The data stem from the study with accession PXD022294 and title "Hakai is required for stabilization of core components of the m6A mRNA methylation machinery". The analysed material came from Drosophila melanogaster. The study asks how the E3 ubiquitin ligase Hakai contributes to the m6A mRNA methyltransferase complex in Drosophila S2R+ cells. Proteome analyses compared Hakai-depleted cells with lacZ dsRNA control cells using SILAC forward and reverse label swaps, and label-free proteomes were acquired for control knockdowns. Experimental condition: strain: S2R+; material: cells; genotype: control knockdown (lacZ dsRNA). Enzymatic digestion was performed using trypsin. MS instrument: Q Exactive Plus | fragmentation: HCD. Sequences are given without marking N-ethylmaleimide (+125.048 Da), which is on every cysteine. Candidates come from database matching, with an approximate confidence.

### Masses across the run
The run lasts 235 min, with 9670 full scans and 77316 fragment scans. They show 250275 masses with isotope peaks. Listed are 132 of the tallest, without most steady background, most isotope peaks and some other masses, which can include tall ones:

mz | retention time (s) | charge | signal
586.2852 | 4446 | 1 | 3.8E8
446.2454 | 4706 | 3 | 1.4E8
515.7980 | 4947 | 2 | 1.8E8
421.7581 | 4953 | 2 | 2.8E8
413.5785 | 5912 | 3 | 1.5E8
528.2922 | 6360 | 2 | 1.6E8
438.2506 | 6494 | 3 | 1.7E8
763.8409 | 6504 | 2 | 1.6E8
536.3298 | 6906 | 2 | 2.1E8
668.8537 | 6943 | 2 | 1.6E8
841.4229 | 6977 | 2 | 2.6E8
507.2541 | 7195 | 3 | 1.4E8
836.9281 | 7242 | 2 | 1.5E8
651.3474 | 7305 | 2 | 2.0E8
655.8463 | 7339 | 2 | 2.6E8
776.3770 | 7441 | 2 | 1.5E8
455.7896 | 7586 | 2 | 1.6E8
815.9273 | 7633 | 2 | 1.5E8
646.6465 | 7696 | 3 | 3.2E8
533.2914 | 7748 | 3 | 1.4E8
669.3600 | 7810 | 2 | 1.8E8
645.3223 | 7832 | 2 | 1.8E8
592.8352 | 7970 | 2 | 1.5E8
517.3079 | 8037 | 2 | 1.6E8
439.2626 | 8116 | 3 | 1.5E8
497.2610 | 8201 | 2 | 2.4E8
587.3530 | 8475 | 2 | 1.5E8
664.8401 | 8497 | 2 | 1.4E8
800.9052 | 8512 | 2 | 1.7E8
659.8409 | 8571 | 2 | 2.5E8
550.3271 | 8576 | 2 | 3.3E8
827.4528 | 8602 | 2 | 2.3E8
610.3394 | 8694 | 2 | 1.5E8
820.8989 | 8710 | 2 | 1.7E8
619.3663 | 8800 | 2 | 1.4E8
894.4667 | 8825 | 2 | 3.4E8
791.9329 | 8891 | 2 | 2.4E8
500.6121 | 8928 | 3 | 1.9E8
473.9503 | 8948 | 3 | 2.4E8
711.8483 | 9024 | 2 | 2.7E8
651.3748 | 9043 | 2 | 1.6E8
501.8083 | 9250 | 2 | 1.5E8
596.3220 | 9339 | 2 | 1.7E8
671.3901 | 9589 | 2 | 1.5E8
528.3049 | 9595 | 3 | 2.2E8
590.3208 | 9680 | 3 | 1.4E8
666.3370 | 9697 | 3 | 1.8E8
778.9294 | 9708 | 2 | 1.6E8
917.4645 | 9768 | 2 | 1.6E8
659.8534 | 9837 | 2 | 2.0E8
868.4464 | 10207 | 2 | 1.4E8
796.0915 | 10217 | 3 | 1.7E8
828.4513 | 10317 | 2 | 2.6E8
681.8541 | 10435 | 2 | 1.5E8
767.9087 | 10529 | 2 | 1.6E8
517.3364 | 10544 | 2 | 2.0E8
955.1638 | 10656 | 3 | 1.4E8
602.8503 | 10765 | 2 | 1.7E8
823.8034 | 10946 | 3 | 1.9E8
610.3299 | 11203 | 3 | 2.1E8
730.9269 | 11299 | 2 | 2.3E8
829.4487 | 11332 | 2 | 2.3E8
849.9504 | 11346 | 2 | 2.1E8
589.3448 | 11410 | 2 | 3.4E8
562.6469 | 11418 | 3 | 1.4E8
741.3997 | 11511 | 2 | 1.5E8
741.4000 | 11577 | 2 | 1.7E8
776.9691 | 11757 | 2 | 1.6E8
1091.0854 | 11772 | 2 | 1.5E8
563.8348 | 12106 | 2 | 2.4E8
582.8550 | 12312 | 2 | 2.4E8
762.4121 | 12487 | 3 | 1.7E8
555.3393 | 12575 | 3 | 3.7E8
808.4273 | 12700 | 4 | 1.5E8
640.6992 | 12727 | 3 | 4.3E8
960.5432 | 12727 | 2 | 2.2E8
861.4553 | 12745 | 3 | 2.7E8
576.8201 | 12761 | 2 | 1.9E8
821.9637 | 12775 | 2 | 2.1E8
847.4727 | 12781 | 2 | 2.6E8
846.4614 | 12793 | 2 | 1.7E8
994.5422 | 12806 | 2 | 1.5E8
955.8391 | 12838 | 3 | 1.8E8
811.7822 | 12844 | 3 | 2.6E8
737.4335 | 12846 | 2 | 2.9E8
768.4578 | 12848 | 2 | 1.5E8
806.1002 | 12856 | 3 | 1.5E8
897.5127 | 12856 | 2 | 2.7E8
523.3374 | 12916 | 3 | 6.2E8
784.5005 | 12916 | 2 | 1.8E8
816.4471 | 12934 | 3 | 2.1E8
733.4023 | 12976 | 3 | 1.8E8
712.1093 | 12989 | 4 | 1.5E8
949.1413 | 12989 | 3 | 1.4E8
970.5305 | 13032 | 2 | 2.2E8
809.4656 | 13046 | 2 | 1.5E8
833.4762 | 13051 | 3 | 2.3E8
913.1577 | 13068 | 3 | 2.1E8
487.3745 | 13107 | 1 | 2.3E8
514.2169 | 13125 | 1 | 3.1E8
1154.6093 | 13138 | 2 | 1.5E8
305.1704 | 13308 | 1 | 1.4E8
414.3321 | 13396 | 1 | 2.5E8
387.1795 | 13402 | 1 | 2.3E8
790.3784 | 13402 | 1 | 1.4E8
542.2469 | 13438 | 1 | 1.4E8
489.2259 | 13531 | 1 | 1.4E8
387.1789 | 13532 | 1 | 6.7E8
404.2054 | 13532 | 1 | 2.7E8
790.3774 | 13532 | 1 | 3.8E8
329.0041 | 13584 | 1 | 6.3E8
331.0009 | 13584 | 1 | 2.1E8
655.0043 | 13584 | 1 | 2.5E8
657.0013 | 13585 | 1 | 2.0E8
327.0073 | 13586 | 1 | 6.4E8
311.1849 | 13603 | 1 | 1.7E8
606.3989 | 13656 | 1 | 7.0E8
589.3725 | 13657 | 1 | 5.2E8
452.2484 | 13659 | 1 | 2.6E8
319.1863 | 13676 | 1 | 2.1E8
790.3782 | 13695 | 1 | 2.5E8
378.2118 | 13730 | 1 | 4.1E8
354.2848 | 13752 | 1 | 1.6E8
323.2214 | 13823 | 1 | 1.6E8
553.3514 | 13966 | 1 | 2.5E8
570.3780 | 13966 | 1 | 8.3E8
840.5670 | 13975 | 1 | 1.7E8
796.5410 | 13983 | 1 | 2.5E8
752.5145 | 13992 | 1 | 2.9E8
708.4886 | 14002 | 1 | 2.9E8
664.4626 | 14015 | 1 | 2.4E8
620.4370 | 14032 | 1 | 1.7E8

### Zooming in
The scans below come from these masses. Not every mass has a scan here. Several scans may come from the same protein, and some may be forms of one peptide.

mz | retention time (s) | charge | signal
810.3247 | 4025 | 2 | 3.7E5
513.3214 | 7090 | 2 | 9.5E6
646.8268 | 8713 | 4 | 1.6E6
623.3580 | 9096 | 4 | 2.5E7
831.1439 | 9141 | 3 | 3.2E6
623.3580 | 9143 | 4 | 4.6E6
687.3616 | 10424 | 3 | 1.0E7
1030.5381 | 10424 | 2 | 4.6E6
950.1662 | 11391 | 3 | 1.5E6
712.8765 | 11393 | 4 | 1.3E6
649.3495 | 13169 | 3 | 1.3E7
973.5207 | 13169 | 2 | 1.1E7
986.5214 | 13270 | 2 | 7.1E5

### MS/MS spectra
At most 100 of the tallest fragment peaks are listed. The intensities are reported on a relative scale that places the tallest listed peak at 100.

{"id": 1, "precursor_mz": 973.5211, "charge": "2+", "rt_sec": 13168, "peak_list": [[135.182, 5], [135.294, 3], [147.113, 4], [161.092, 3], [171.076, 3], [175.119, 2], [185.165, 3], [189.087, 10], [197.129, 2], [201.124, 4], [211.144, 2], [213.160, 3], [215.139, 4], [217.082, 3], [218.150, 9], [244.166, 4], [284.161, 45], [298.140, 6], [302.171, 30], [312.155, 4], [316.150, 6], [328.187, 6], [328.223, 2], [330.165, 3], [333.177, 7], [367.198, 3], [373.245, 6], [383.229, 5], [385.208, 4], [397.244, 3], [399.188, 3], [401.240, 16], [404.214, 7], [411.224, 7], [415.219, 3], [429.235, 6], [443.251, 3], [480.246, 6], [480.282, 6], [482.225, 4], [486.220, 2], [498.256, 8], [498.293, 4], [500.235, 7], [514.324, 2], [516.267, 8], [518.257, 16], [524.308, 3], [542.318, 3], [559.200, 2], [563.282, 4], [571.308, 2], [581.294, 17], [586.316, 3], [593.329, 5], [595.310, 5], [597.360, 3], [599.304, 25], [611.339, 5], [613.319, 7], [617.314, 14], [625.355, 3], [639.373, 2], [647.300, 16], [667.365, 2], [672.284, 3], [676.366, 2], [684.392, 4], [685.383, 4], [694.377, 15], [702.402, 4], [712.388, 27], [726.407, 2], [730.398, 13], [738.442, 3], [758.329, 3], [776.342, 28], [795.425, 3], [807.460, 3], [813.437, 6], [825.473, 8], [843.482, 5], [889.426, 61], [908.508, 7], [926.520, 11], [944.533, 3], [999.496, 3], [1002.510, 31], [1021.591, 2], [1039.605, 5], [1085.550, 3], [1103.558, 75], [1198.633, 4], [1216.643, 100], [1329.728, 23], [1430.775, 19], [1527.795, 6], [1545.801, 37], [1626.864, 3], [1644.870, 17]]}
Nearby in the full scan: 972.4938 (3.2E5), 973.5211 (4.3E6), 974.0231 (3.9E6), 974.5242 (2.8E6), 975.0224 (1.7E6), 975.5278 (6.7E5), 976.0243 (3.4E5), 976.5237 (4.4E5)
Sequence: TSIVDTIITIIEENADAK
Match confidence: 99%
Competing matches: -
Protein: Coatomer subunit gamma (gammaCOP, Q8I0G5)
Fragment assignments: 1216.643: y11; 1103.558: y10; 889.426: y8; 284.161: b3-H2O; 1545.801: y14; 1002.510: y9; 302.171: b3; 776.342: y7; 712.388: b7-H2O; 599.304: b6-H2O; 1329.728: y12; 1430.775: y13; 1644.870: y15; 518.257: y5; 647.300: y6; 401.240: b4; 617.314: b6; 730.398: b7; 926.520: b9-H2O; 189.087: b2; 218.150: y2; 516.267: b5; 498.256: b5-H2O; 825.473: b8-H2O; 333.177: y3; 404.214: y4; 316.150: y3-NH3; 373.245: a4; 328.187: internal IVD; 429.235: internal IVDT; 1527.795: y14-H2O; 1039.605: b10-H2O; 383.229: b4-H2O; 843.482: b8; 215.139: internal TI; 312.155: internal DTI-H2O; 147.113: y1; 1198.633: y11-H2O; 201.124: y2-NH3; 702.402: a7; 944.533: b9; 171.076: b2-H2O; 185.165: internal IV-CO; 330.165: internal DTI; 443.251: internal DTII; 415.219: internal SIVD; 213.160: internal IV; 161.092: a2; 758.329: y7-H2O; 217.082: internal DT; 1626.864: y15-H2O; 1085.550: y10-H2O; 328.223: internal TII; 486.220: internal IEEN; 197.129: internal TI-H2O

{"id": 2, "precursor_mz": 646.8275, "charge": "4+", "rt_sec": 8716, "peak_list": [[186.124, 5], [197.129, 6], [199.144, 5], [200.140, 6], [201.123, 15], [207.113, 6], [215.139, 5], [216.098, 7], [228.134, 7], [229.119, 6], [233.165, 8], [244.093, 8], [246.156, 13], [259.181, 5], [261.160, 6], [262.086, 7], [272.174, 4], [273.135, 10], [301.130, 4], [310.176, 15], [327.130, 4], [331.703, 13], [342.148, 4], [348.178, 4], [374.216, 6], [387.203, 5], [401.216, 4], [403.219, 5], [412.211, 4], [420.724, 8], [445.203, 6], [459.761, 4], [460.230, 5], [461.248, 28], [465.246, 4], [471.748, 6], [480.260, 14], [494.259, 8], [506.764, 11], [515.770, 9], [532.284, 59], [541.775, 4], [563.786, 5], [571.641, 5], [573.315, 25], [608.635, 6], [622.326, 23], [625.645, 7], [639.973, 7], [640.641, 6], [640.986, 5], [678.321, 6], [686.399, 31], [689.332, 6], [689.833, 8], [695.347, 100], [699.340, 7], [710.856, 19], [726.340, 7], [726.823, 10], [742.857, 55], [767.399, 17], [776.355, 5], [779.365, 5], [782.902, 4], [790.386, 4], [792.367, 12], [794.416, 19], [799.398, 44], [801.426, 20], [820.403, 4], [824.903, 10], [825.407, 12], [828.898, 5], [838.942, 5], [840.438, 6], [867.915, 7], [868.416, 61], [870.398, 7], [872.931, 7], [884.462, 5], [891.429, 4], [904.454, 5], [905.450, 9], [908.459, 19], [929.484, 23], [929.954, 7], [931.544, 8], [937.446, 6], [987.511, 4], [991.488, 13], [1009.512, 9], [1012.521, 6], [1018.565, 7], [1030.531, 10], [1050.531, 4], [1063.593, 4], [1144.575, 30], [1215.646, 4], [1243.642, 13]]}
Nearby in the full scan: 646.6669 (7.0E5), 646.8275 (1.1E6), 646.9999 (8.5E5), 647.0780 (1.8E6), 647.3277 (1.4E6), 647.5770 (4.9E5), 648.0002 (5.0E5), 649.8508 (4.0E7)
Sequence: KHTVLM[Oxidation]NFLSGM[Oxidation]LREEGGLEYK
Match confidence: 90%
Competing matches: -
Protein: Coatomer subunit gamma (gammaCOP, Q8I0G5)
Fragment assignments: 742.857: y13(2+); 799.398: y14(2+); 710.856: y13-CH4SO(2+); 767.399: y14-CH4SO(2+); 310.176: y2; 494.259: b8(2+); 420.724: b7(2+); 872.931: y15(2+); 699.340: y12(2+); 929.954: y16(2+); 840.438: b7; 790.386: y14-H2O(2+); 987.511: b8; 412.211: b7-NH3(2+)

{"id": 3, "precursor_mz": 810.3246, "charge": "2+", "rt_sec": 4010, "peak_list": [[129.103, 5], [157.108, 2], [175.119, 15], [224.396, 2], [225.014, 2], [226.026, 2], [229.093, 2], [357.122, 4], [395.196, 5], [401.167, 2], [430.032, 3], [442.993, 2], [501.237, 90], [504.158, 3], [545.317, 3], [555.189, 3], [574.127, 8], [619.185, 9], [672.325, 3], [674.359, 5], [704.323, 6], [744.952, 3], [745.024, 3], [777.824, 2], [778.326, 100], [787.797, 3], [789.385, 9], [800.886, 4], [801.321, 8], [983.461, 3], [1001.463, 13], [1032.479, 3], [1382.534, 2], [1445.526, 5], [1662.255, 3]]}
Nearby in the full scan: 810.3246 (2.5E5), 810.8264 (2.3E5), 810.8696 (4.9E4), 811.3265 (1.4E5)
Sequence: CQM[Oxidation]DPDDEVRDR
Match confidence: 99%
Competing matches: -
Protein: Coatomer subunit gamma (gammaCOP, Q8I0G5)
Fragment assignments: 778.326: precursor-CH4SO(2+); 501.237: y8(2+); 175.119: y1; 1001.463: y8; 619.185: b4; 789.385: y6; 801.321: precursor-H2O(2+); 674.359: y5; 1445.526: b11; 395.196: y6(2+); 357.122: b2; 504.158: b3; 983.461: y8-H2O; 545.317: y4; 555.189: b4-CH4SO; 157.108: y1-H2O

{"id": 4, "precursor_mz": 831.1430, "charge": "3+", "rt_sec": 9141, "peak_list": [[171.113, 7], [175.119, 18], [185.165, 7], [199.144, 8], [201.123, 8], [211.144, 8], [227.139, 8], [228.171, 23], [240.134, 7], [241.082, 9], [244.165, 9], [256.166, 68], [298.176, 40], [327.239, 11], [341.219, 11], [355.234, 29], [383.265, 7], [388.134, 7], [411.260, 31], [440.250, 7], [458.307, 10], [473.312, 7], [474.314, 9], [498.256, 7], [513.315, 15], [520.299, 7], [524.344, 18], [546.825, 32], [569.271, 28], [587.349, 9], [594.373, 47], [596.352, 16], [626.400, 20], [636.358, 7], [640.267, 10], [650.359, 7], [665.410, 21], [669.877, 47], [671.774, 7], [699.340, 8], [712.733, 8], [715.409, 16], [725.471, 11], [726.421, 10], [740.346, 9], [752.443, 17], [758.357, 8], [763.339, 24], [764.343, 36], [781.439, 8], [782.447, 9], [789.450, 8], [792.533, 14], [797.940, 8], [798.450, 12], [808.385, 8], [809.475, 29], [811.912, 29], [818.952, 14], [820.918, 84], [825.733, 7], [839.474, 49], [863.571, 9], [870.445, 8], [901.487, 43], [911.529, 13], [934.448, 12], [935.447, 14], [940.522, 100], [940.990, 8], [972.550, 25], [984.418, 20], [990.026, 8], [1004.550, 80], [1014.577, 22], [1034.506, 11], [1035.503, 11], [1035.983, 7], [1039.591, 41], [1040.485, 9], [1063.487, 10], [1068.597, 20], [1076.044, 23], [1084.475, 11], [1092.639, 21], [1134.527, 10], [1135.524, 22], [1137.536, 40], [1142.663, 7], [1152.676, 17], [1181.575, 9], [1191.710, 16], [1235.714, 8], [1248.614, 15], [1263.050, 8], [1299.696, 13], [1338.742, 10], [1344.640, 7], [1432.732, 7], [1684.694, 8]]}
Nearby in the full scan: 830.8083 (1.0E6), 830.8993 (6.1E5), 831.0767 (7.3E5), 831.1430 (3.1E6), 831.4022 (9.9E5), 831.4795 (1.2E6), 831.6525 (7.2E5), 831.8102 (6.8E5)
Sequence: AAIVKPVIANDVM[Oxidation]LVTSSAPRPPK as its M+1 isotope
Match confidence: 99%
Competing matches: -
Protein: Coatomer subunit gamma (gammaCOP, Q8I0G5)
Fragment assignments: 940.522: y9; 1004.550: y19(2+); 256.166: b3; 839.474: y8; 669.877: b13(2+); 594.373: y5; 1039.591: y10; 546.825: b11(2+); 809.475: precursor-CH4SO(3+); 355.234: b4; 972.550: y19-CH4SO(2+); 228.171: a3; 1092.639: b11; 665.410: y6; 1068.597: y20(2+); 1152.676: y11; 752.443: y7; 1191.710: b12; 792.533: b8; 327.239: a4; 341.219: y3; 726.421: b14(2+); 1338.742: b13; 587.349: b12-H2O(2+); 244.165: y2; 863.571: b9; 227.139: y2-NH3; 201.123: internal VT; 1235.714: y12-CH4SO; 650.359: y12(2+); 171.113: y3(2+); 520.299: y10(2+)

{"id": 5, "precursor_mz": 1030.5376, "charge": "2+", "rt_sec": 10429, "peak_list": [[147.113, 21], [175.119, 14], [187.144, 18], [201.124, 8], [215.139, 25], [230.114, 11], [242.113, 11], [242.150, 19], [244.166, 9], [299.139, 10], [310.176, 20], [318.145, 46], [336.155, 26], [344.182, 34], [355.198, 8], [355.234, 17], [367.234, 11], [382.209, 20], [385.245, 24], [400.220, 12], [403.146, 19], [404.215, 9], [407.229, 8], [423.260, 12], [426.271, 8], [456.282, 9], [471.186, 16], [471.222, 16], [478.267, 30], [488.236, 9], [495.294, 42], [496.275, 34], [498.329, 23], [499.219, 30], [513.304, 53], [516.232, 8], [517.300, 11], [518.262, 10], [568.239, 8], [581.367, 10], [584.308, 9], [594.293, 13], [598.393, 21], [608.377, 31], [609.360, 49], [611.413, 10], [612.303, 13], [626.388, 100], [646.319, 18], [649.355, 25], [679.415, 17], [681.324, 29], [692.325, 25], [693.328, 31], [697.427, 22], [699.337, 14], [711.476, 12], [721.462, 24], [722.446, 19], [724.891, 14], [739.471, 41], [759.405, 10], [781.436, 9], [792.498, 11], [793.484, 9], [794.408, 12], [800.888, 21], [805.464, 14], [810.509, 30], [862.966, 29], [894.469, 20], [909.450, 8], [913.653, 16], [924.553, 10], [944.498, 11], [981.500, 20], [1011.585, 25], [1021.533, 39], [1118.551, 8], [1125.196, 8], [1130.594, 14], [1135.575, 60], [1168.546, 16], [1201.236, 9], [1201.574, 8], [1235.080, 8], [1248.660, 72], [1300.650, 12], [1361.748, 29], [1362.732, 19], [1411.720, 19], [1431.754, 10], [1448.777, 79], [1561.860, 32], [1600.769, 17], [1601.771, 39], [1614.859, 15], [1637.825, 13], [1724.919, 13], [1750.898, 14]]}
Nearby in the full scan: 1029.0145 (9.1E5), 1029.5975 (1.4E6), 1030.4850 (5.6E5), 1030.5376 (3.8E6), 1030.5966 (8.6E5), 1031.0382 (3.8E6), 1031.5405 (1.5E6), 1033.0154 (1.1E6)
Sequence: ATYYLSILNSERPELYK
Match confidence: 99%
Competing matches: -
Protein: Coatomer subunit gamma (gammaCOP, Q8I0G5)
Fragment assignments: 1448.777: y12; 1248.660: y10; 1135.575: y9; 318.145: b3-H2O; 1021.533: y8; 1561.860: y13; 499.219: b4; 1361.748: y11; 681.324: b6-H2O; 862.966: y14(2+); 336.155: b3; 649.355: y5; 147.113: y1; 310.176: y2; 1411.720: b12; 471.222: a4; 724.891: y12(2+); 805.464: y6; 1750.898: b15; 699.337: b6; 612.303: b5; 1724.919: y14; 594.293: b5-H2O; 1637.825: b14; 794.408: b7-H2O; 423.260: y3; 944.498: y15(2+); 1431.754: y12-NH3; 781.436: y13(2+); 584.308: a5; 1118.551: y9-NH3

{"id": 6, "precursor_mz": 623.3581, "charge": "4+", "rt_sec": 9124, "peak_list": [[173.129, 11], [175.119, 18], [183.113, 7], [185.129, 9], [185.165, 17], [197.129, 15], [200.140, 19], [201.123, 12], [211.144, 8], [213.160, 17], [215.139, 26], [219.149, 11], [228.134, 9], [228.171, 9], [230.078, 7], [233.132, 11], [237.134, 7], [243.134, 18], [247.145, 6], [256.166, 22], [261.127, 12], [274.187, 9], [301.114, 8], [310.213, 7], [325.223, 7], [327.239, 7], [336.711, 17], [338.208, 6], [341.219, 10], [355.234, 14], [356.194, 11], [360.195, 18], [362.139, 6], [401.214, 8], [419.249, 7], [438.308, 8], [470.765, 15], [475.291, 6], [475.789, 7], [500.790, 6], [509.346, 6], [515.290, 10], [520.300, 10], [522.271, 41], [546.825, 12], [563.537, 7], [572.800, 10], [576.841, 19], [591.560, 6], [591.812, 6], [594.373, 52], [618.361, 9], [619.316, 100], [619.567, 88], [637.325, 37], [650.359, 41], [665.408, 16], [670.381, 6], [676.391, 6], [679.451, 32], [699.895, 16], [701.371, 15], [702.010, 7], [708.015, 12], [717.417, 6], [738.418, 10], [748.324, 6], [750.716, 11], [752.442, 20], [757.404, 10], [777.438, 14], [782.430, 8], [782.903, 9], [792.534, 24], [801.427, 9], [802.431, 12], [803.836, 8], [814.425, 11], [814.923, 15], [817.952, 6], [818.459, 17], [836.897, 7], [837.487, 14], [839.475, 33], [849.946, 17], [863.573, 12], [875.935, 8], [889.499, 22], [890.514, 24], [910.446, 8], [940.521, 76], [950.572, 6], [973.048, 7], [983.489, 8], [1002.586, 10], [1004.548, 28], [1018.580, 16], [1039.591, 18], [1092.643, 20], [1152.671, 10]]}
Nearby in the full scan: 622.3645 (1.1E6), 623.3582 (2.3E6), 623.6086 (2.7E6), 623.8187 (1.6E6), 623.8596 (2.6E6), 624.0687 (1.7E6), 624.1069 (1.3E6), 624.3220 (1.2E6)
Sequence: AAIVKPVIANDVM[Oxidation]LVTSSAPRPPK
Match confidence: 99%
Competing matches: -
Protein: Coatomer subunit gamma (gammaCOP, Q8I0G5)
Fragment assignments: 940.521: y9; 594.373: y5; 650.359: y12(2+); 839.475: y8; 679.451: b7; 1004.548: y19(2+); 792.534: b8; 256.166: b3; 1092.643: b11; 752.442: y7; 576.841: y11(2+); 1039.591: y10; 360.195: internal VM[Oxidation]L; 849.946: y16(2+); 665.408: y6; 699.895: y13(2+); 470.765: y9(2+); 814.923: y15(2+) isotope; 355.234: b4; 546.825: b11(2+); 863.573: b9; 814.425: y15(2+); 1152.671: y11; 520.300: y10(2+); 757.404: y14(2+); 341.219: y3; 618.361: y12-CH4SO(2+); 228.171: a3; 438.308: internal IVKP; 782.430: y15-CH4SO(2+); 301.114: internal AND; 310.213: internal PVI; 327.239: a4; 325.223: internal VKP; 817.952: y16-CH4SO(2+); 362.139: internal DVM[Oxidation]
Likely co-fragmented peptide: ELIATELTNLK, 2+, precursor 622.86. Ions: 243.134: b2; 475.291: y4; 717.417: y6; 818.459: y7; 889.499: y8; 1002.586: y9

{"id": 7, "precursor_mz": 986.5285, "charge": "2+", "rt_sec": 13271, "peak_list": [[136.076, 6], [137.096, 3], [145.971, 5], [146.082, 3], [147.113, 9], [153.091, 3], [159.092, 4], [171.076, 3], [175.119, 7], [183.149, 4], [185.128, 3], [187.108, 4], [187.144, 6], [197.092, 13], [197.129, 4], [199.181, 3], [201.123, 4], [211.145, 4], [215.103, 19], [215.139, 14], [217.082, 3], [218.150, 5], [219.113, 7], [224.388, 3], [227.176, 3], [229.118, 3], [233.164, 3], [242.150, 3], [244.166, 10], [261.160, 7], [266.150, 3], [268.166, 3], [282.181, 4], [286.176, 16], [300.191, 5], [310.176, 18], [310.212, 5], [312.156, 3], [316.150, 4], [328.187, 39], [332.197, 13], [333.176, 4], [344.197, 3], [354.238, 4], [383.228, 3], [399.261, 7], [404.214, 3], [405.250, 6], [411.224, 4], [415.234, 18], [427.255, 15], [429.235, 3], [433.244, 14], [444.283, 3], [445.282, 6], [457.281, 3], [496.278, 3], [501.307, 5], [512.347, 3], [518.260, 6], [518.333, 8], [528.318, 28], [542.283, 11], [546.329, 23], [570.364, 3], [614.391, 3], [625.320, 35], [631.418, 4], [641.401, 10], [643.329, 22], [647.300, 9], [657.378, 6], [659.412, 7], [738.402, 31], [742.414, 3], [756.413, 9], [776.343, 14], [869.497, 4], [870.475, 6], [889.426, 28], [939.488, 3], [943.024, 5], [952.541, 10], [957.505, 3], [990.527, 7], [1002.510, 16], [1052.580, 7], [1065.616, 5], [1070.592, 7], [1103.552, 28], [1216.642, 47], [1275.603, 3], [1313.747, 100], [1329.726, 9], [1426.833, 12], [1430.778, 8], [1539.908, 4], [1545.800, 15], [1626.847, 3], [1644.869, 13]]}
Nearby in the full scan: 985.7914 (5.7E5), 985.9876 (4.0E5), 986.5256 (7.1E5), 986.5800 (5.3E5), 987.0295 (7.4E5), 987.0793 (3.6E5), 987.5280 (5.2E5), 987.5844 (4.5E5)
Compared with scan 1, this peptide measures about 26.01 Da heavier. Recurring here: scan 1's y8, y9, y10, y11, y12, y13, y14 and y15. Shifted by that mass: scan 1's b2 to 215.103, b3 to 328.187, b4 to 427.255, b5 to 542.283, b6 to 643.329.
Sequence: [Delta:H(2)C(2)]-TSIVDTIITIIEENADAK
Match confidence: 90%
Competing matches: -
Protein: Coatomer subunit gamma (gammaCOP, Q8I0G5)
Fragment assignments: 1216.642: y11; 328.187: b3; 625.320: b6-H2O; 738.402: b7-H2O; 889.426: y8; 1103.552: y10; 643.329: b6; 215.103: b2; 310.176: b3-H2O; 1002.510: y9; 1545.800: y14; 427.255: b4; 776.343: y7; 215.139: internal TI; 1644.869: y15; 197.092: b2-H2O; 542.283: b5; 952.541: b9-H2O; 647.300: y6; 756.413: b7; 147.113: y1; 1329.726: y12; 1430.778: y13; 399.261: a4; 187.144: internal TI-CO; 518.260: y5; 870.475: y16-H2O(2+); 218.150: y2; 300.191: a3; 1065.616: b10-H2O; 201.123: y2-NH3; 869.497: b8; 187.108: a2; 316.150: y3-NH3; 197.129: internal TI-H2O; 333.176: y3; 217.082: internal DT; 404.214: y4; 199.181: internal II-CO; 227.176: internal II; 1626.847: y15-H2O; 429.235: internal IVDT

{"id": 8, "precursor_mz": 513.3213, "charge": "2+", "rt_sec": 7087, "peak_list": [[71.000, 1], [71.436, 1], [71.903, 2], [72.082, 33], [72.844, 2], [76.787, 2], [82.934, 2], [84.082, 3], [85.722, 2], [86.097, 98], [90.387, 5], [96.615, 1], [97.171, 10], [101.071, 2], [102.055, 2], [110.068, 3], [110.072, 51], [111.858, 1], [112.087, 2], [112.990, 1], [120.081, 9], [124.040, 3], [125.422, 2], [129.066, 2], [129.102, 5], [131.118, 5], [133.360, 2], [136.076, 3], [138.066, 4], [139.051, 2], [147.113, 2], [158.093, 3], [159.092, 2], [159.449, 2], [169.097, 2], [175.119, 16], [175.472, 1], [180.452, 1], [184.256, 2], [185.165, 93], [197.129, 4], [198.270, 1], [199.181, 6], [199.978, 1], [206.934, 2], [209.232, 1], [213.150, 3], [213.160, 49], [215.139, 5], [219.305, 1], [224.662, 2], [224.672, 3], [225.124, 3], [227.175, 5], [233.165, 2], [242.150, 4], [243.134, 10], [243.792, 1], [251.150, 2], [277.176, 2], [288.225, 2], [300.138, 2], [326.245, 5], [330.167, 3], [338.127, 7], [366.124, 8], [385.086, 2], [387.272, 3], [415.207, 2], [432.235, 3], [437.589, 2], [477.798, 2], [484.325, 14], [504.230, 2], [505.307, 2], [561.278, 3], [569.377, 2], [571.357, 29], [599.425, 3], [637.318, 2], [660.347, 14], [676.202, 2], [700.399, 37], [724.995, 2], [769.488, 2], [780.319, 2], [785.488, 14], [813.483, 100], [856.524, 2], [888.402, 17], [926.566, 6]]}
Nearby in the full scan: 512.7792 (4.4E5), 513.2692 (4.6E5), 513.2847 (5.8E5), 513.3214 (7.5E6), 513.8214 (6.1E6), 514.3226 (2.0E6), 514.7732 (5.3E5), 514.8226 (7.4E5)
Sequence: VILESPIVR
Match confidence: 99%
Competing matches: -
Protein: Coatomer subunit gamma (gammaCOP, Q8I0G5)
Fragment assignments: 813.483: y7; 86.097: Imm-L/I; 185.165: a2; 213.160: b2; 700.399: y6; 72.082: Imm-V; 571.357: y5; 175.119: y1; 484.325: y4; 243.134: internal LE; 199.181: internal IL-CO; 926.566: y8; 215.139: internal LE-CO; 227.175: internal IL; 326.245: b3; 225.124: internal LE-H2O; 387.272: y3; 158.093: y1-NH3; 330.167: internal LES; 277.176: y5-H2O(2+); 112.087: Imm-R-NH3; 102.055: Imm-E

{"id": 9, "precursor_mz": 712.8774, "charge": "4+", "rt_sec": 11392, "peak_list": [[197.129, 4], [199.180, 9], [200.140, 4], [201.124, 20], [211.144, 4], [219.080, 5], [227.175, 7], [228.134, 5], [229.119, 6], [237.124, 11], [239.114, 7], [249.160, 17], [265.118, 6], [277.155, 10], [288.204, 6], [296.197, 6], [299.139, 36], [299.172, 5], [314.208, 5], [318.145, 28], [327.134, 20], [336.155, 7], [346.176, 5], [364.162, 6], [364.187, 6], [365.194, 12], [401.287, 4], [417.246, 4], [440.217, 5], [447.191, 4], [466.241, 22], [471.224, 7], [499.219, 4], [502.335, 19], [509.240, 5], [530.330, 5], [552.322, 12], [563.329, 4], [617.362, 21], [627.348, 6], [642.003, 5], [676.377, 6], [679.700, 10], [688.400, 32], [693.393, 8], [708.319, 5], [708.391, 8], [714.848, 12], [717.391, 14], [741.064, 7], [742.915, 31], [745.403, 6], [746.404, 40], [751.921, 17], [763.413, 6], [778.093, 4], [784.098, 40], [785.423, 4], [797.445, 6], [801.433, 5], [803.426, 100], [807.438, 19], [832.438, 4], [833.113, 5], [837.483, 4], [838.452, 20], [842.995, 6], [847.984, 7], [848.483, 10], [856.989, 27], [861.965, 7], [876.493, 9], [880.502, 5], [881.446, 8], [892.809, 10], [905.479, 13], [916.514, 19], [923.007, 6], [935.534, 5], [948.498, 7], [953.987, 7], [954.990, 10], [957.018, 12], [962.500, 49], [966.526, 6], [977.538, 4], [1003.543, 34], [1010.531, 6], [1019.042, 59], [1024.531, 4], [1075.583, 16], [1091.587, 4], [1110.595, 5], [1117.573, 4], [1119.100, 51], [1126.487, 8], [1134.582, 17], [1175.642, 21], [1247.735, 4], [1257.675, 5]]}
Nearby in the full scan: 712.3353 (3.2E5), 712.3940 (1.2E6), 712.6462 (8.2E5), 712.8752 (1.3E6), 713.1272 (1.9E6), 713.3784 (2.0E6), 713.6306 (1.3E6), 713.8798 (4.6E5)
Relative to scan 5, the neutral mass is about 788.42 Da heavier. The peaks in common include scan 5's b3 and b4. Moved by the same mass, divided by the ion's charge: that scan's y1 to 935.534 (y7 here), y12(2+) to 1119.100 (y18(2+) here), y13(2+) to 1175.642 (y19(2+) here).
Sequence: ATYYLSILNSERPELYKNYIIER
Match confidence: 99%
Competing matches: -
Protein: Coatomer subunit gamma (gammaCOP, Q8I0G5)
Fragment assignments: 1019.042: y16(2+); 1119.100: y18(2+); 962.500: y15(2+); 784.098: y19(3+); 746.404: y18(3+); 318.145: b3-H2O; 1175.642: y19(2+); 838.452: y20(3+); 807.438: y6; 1075.583: y17(2+); 717.391: y17(3+); 905.479: y14(2+); 679.700: y16(3+); 892.809: y21(3+); 693.393: y5; 953.987: y15-NH3(2+); 471.224: a4; 861.965: y13(2+); 336.155: b3; 797.445: y12(2+); 364.187: internal YLS; 296.197: internal LSI-H2O; 1010.531: y16-NH3(2+); 1110.595: y18-NH3(2+); 314.208: internal LSI; 440.217: internal YYL; 530.330: y4; 346.176: internal YLS-H2O; 642.003: y15(3+); 935.534: y7; 417.246: y3; 499.219: b4

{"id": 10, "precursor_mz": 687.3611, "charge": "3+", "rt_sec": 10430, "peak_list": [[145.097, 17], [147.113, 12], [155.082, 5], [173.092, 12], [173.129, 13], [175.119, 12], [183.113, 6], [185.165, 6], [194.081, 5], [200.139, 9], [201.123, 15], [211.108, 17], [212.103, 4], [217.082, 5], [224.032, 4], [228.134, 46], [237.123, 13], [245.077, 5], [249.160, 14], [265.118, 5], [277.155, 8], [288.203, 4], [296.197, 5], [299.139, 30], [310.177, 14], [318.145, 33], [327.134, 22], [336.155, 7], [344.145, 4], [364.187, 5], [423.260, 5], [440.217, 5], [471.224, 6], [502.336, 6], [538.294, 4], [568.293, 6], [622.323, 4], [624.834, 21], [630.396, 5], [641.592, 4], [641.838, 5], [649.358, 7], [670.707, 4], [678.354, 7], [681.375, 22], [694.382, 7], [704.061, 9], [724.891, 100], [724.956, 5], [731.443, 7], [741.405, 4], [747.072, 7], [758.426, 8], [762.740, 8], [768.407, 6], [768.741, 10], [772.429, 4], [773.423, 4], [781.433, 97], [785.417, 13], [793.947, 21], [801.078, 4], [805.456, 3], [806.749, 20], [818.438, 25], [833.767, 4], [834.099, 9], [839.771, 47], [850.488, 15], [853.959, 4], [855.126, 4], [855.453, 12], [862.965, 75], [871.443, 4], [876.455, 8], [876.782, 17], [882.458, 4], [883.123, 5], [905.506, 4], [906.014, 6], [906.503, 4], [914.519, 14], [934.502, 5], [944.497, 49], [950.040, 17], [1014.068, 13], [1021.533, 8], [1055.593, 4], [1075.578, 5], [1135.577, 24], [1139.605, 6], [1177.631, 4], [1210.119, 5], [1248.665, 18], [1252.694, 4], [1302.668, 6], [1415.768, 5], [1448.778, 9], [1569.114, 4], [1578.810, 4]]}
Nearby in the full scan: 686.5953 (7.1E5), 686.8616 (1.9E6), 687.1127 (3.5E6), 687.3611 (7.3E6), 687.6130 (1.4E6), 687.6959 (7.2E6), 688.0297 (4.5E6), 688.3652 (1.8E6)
Same neutral mass as scan 5, at another charge and at about the same time. Recurring here: scan 5's y8, y9, y10, y12, y12(2+), y13(2+), y14(2+) and y15(2+).
Sequence: ATYYLSILNSERPELYK
Match confidence: 99%
Competing matches: -
Protein: Coatomer subunit gamma (gammaCOP, Q8I0G5)
Fragment assignments: 724.891: y12(2+); 781.433: y13(2+); 862.965: y14(2+); 944.497: y15(2+); 228.134: internal LN; 318.145: b3-H2O; 299.139: internal YY-CO; 1135.577: y9; 327.134: internal YY; 681.375: y11(2+); 624.834: y10(2+); 1248.665: y10; 145.097: a2; 201.123: internal LS; 249.160: internal YL-CO; 310.177: y2; 173.129: internal LS-CO; 237.123: internal TY-CO; 173.092: b2; 147.113: y1; 200.139: internal LN-CO; 1448.778: y12; 277.155: internal YL; 1021.533: y8; 336.155: b3; 649.358: y5; 183.113: internal LS-H2O; 568.293: y9(2+); 934.502: y7; 265.118: internal TY; 217.082: internal SE; 364.187: internal YLS; 440.217: internal YYL; 155.082: b2-H2O; 423.260: y3; 772.429: y13-H2O(2+); 853.959: y14-H2O(2+); 805.456: y6

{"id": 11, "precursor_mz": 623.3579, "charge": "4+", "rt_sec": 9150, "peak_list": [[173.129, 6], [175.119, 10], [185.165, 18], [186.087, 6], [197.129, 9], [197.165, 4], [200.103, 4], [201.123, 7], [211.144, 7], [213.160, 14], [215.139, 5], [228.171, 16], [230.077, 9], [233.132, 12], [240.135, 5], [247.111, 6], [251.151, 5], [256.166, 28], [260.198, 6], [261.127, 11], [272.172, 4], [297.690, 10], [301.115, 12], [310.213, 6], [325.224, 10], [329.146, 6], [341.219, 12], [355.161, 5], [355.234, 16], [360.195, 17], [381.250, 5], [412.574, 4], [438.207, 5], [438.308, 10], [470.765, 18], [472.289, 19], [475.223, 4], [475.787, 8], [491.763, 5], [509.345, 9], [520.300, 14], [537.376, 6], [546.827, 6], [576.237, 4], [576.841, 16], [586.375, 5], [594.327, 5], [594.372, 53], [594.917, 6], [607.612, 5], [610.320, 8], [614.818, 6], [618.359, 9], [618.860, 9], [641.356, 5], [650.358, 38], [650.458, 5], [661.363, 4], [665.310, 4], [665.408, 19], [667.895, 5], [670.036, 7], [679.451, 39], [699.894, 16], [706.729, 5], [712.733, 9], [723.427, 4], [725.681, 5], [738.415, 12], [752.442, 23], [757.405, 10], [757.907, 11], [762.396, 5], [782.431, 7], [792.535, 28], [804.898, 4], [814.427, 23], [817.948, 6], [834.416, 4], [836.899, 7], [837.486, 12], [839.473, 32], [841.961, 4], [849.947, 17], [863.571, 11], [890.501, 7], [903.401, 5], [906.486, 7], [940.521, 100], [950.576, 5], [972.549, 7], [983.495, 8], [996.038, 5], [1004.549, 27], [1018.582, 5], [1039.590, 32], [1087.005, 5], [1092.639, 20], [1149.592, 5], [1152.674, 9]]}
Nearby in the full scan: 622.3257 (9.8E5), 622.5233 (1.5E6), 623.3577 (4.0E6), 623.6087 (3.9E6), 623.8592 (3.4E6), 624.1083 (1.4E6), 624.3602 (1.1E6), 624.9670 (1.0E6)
The same precursor as scan 6 and at about the same time. The peaks in common include scan 6's y11, y11(2+), y12(2+), y13(2+), y14(2+), y15(2+), y16(2+) and y19(2+).
Sequence: AAIVKPVIANDVM[Oxidation]LVTSSAPRPPK
Match confidence: 99%
Competing matches: -
Protein: Coatomer subunit gamma (gammaCOP, Q8I0G5)
Fragment assignments: 940.521: y9; 594.372: y5; 679.451: b7; 650.358: y12(2+); 839.473: y8; 1039.590: y10; 256.166: b3; 792.535: b8; 1004.549: y19(2+); 814.427: y15(2+); 752.442: y7; 1092.639: b11; 665.408: y6; 185.165: internal IV-CO; 470.765: y9(2+); 849.947: y16(2+); 360.195: internal VM[Oxidation]L; 355.234: b4; 699.894: y13(2+); 228.171: a3; 576.841: y11(2+); 520.300: y10(2+); 213.160: internal IV; 341.219: y3; 301.115: internal AND; 233.132: internal M[Oxidation]L-CO; 757.907: y14(2+) isotope; 261.127: internal M[Oxidation]L; 863.571: b9; 325.224: internal VKP; 438.308: internal IVKP; 297.690: y5(2+); 757.405: y14(2+); 712.733: y20(3+); 618.860: precursor-H2O(4+); 1152.674: y11; 230.077: internal ND; 618.359: y12-CH4SO(2+); 197.129: internal PV; 610.320: internal PVIAND; 670.036: y19(3+); 906.486: y17(2+); 782.431: y15-CH4SO(2+); 972.549: y19-CH4SO(2+); 201.123: internal VT; 310.213: internal PVI; 546.827: b11(2+); 173.129: internal VT-CO; 186.087: internal AN; 247.111: internal VM[Oxidation]; 817.948: y16-CH4SO(2+); 329.146: internal NDV; 667.895: y13-CH4SO(2+); 381.250: internal PVIA; 641.356: y12-H2O(2+); 996.038: y19-NH3(2+); 661.363: b13-NH3(2+); 475.223: internal DVM[Oxidation]L

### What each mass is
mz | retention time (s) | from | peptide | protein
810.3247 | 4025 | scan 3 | CQM[Oxidation]DPDDEVRDR | gammaCOP
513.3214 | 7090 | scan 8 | VILESPIVR | gammaCOP
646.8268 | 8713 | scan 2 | KHTVLM[Oxidation]NFLSGM[Oxidation]LREEGGLEYK | gammaCOP
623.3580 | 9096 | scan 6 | AAIVKPVIANDVM[Oxidation]LVTSSAPRPPK | gammaCOP
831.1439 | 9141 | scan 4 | AAIVKPVIANDVM[Oxidation]LVTSSAPRPPK as its M+1 isotope | gammaCOP
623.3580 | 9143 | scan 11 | AAIVKPVIANDVM[Oxidation]LVTSSAPRPPK | gammaCOP
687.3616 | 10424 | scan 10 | ATYYLSILNSERPELYK | gammaCOP
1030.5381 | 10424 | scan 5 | ATYYLSILNSERPELYK | gammaCOP
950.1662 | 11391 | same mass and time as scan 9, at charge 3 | ATYYLSILNSERPELYKNYIIER | gammaCOP
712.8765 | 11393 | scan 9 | ATYYLSILNSERPELYKNYIIER | gammaCOP
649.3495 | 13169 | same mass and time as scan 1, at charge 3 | TSIVDTIITIIEENADAK | gammaCOP
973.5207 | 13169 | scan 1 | TSIVDTIITIIEENADAK | gammaCOP
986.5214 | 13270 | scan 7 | [Delta:H(2)C(2)]-TSIVDTIITIIEENADAK | gammaCOP

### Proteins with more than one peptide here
- Scans 1, 2, 3, 4, 5, 6, 7, 8, 9, 10 and 11: 7 peptides of Coatomer subunit gamma (gammaCOP, Q8I0G5). These scans cover residues 402-441, 489-497, 525-559 and 591-614 of its 883 residues.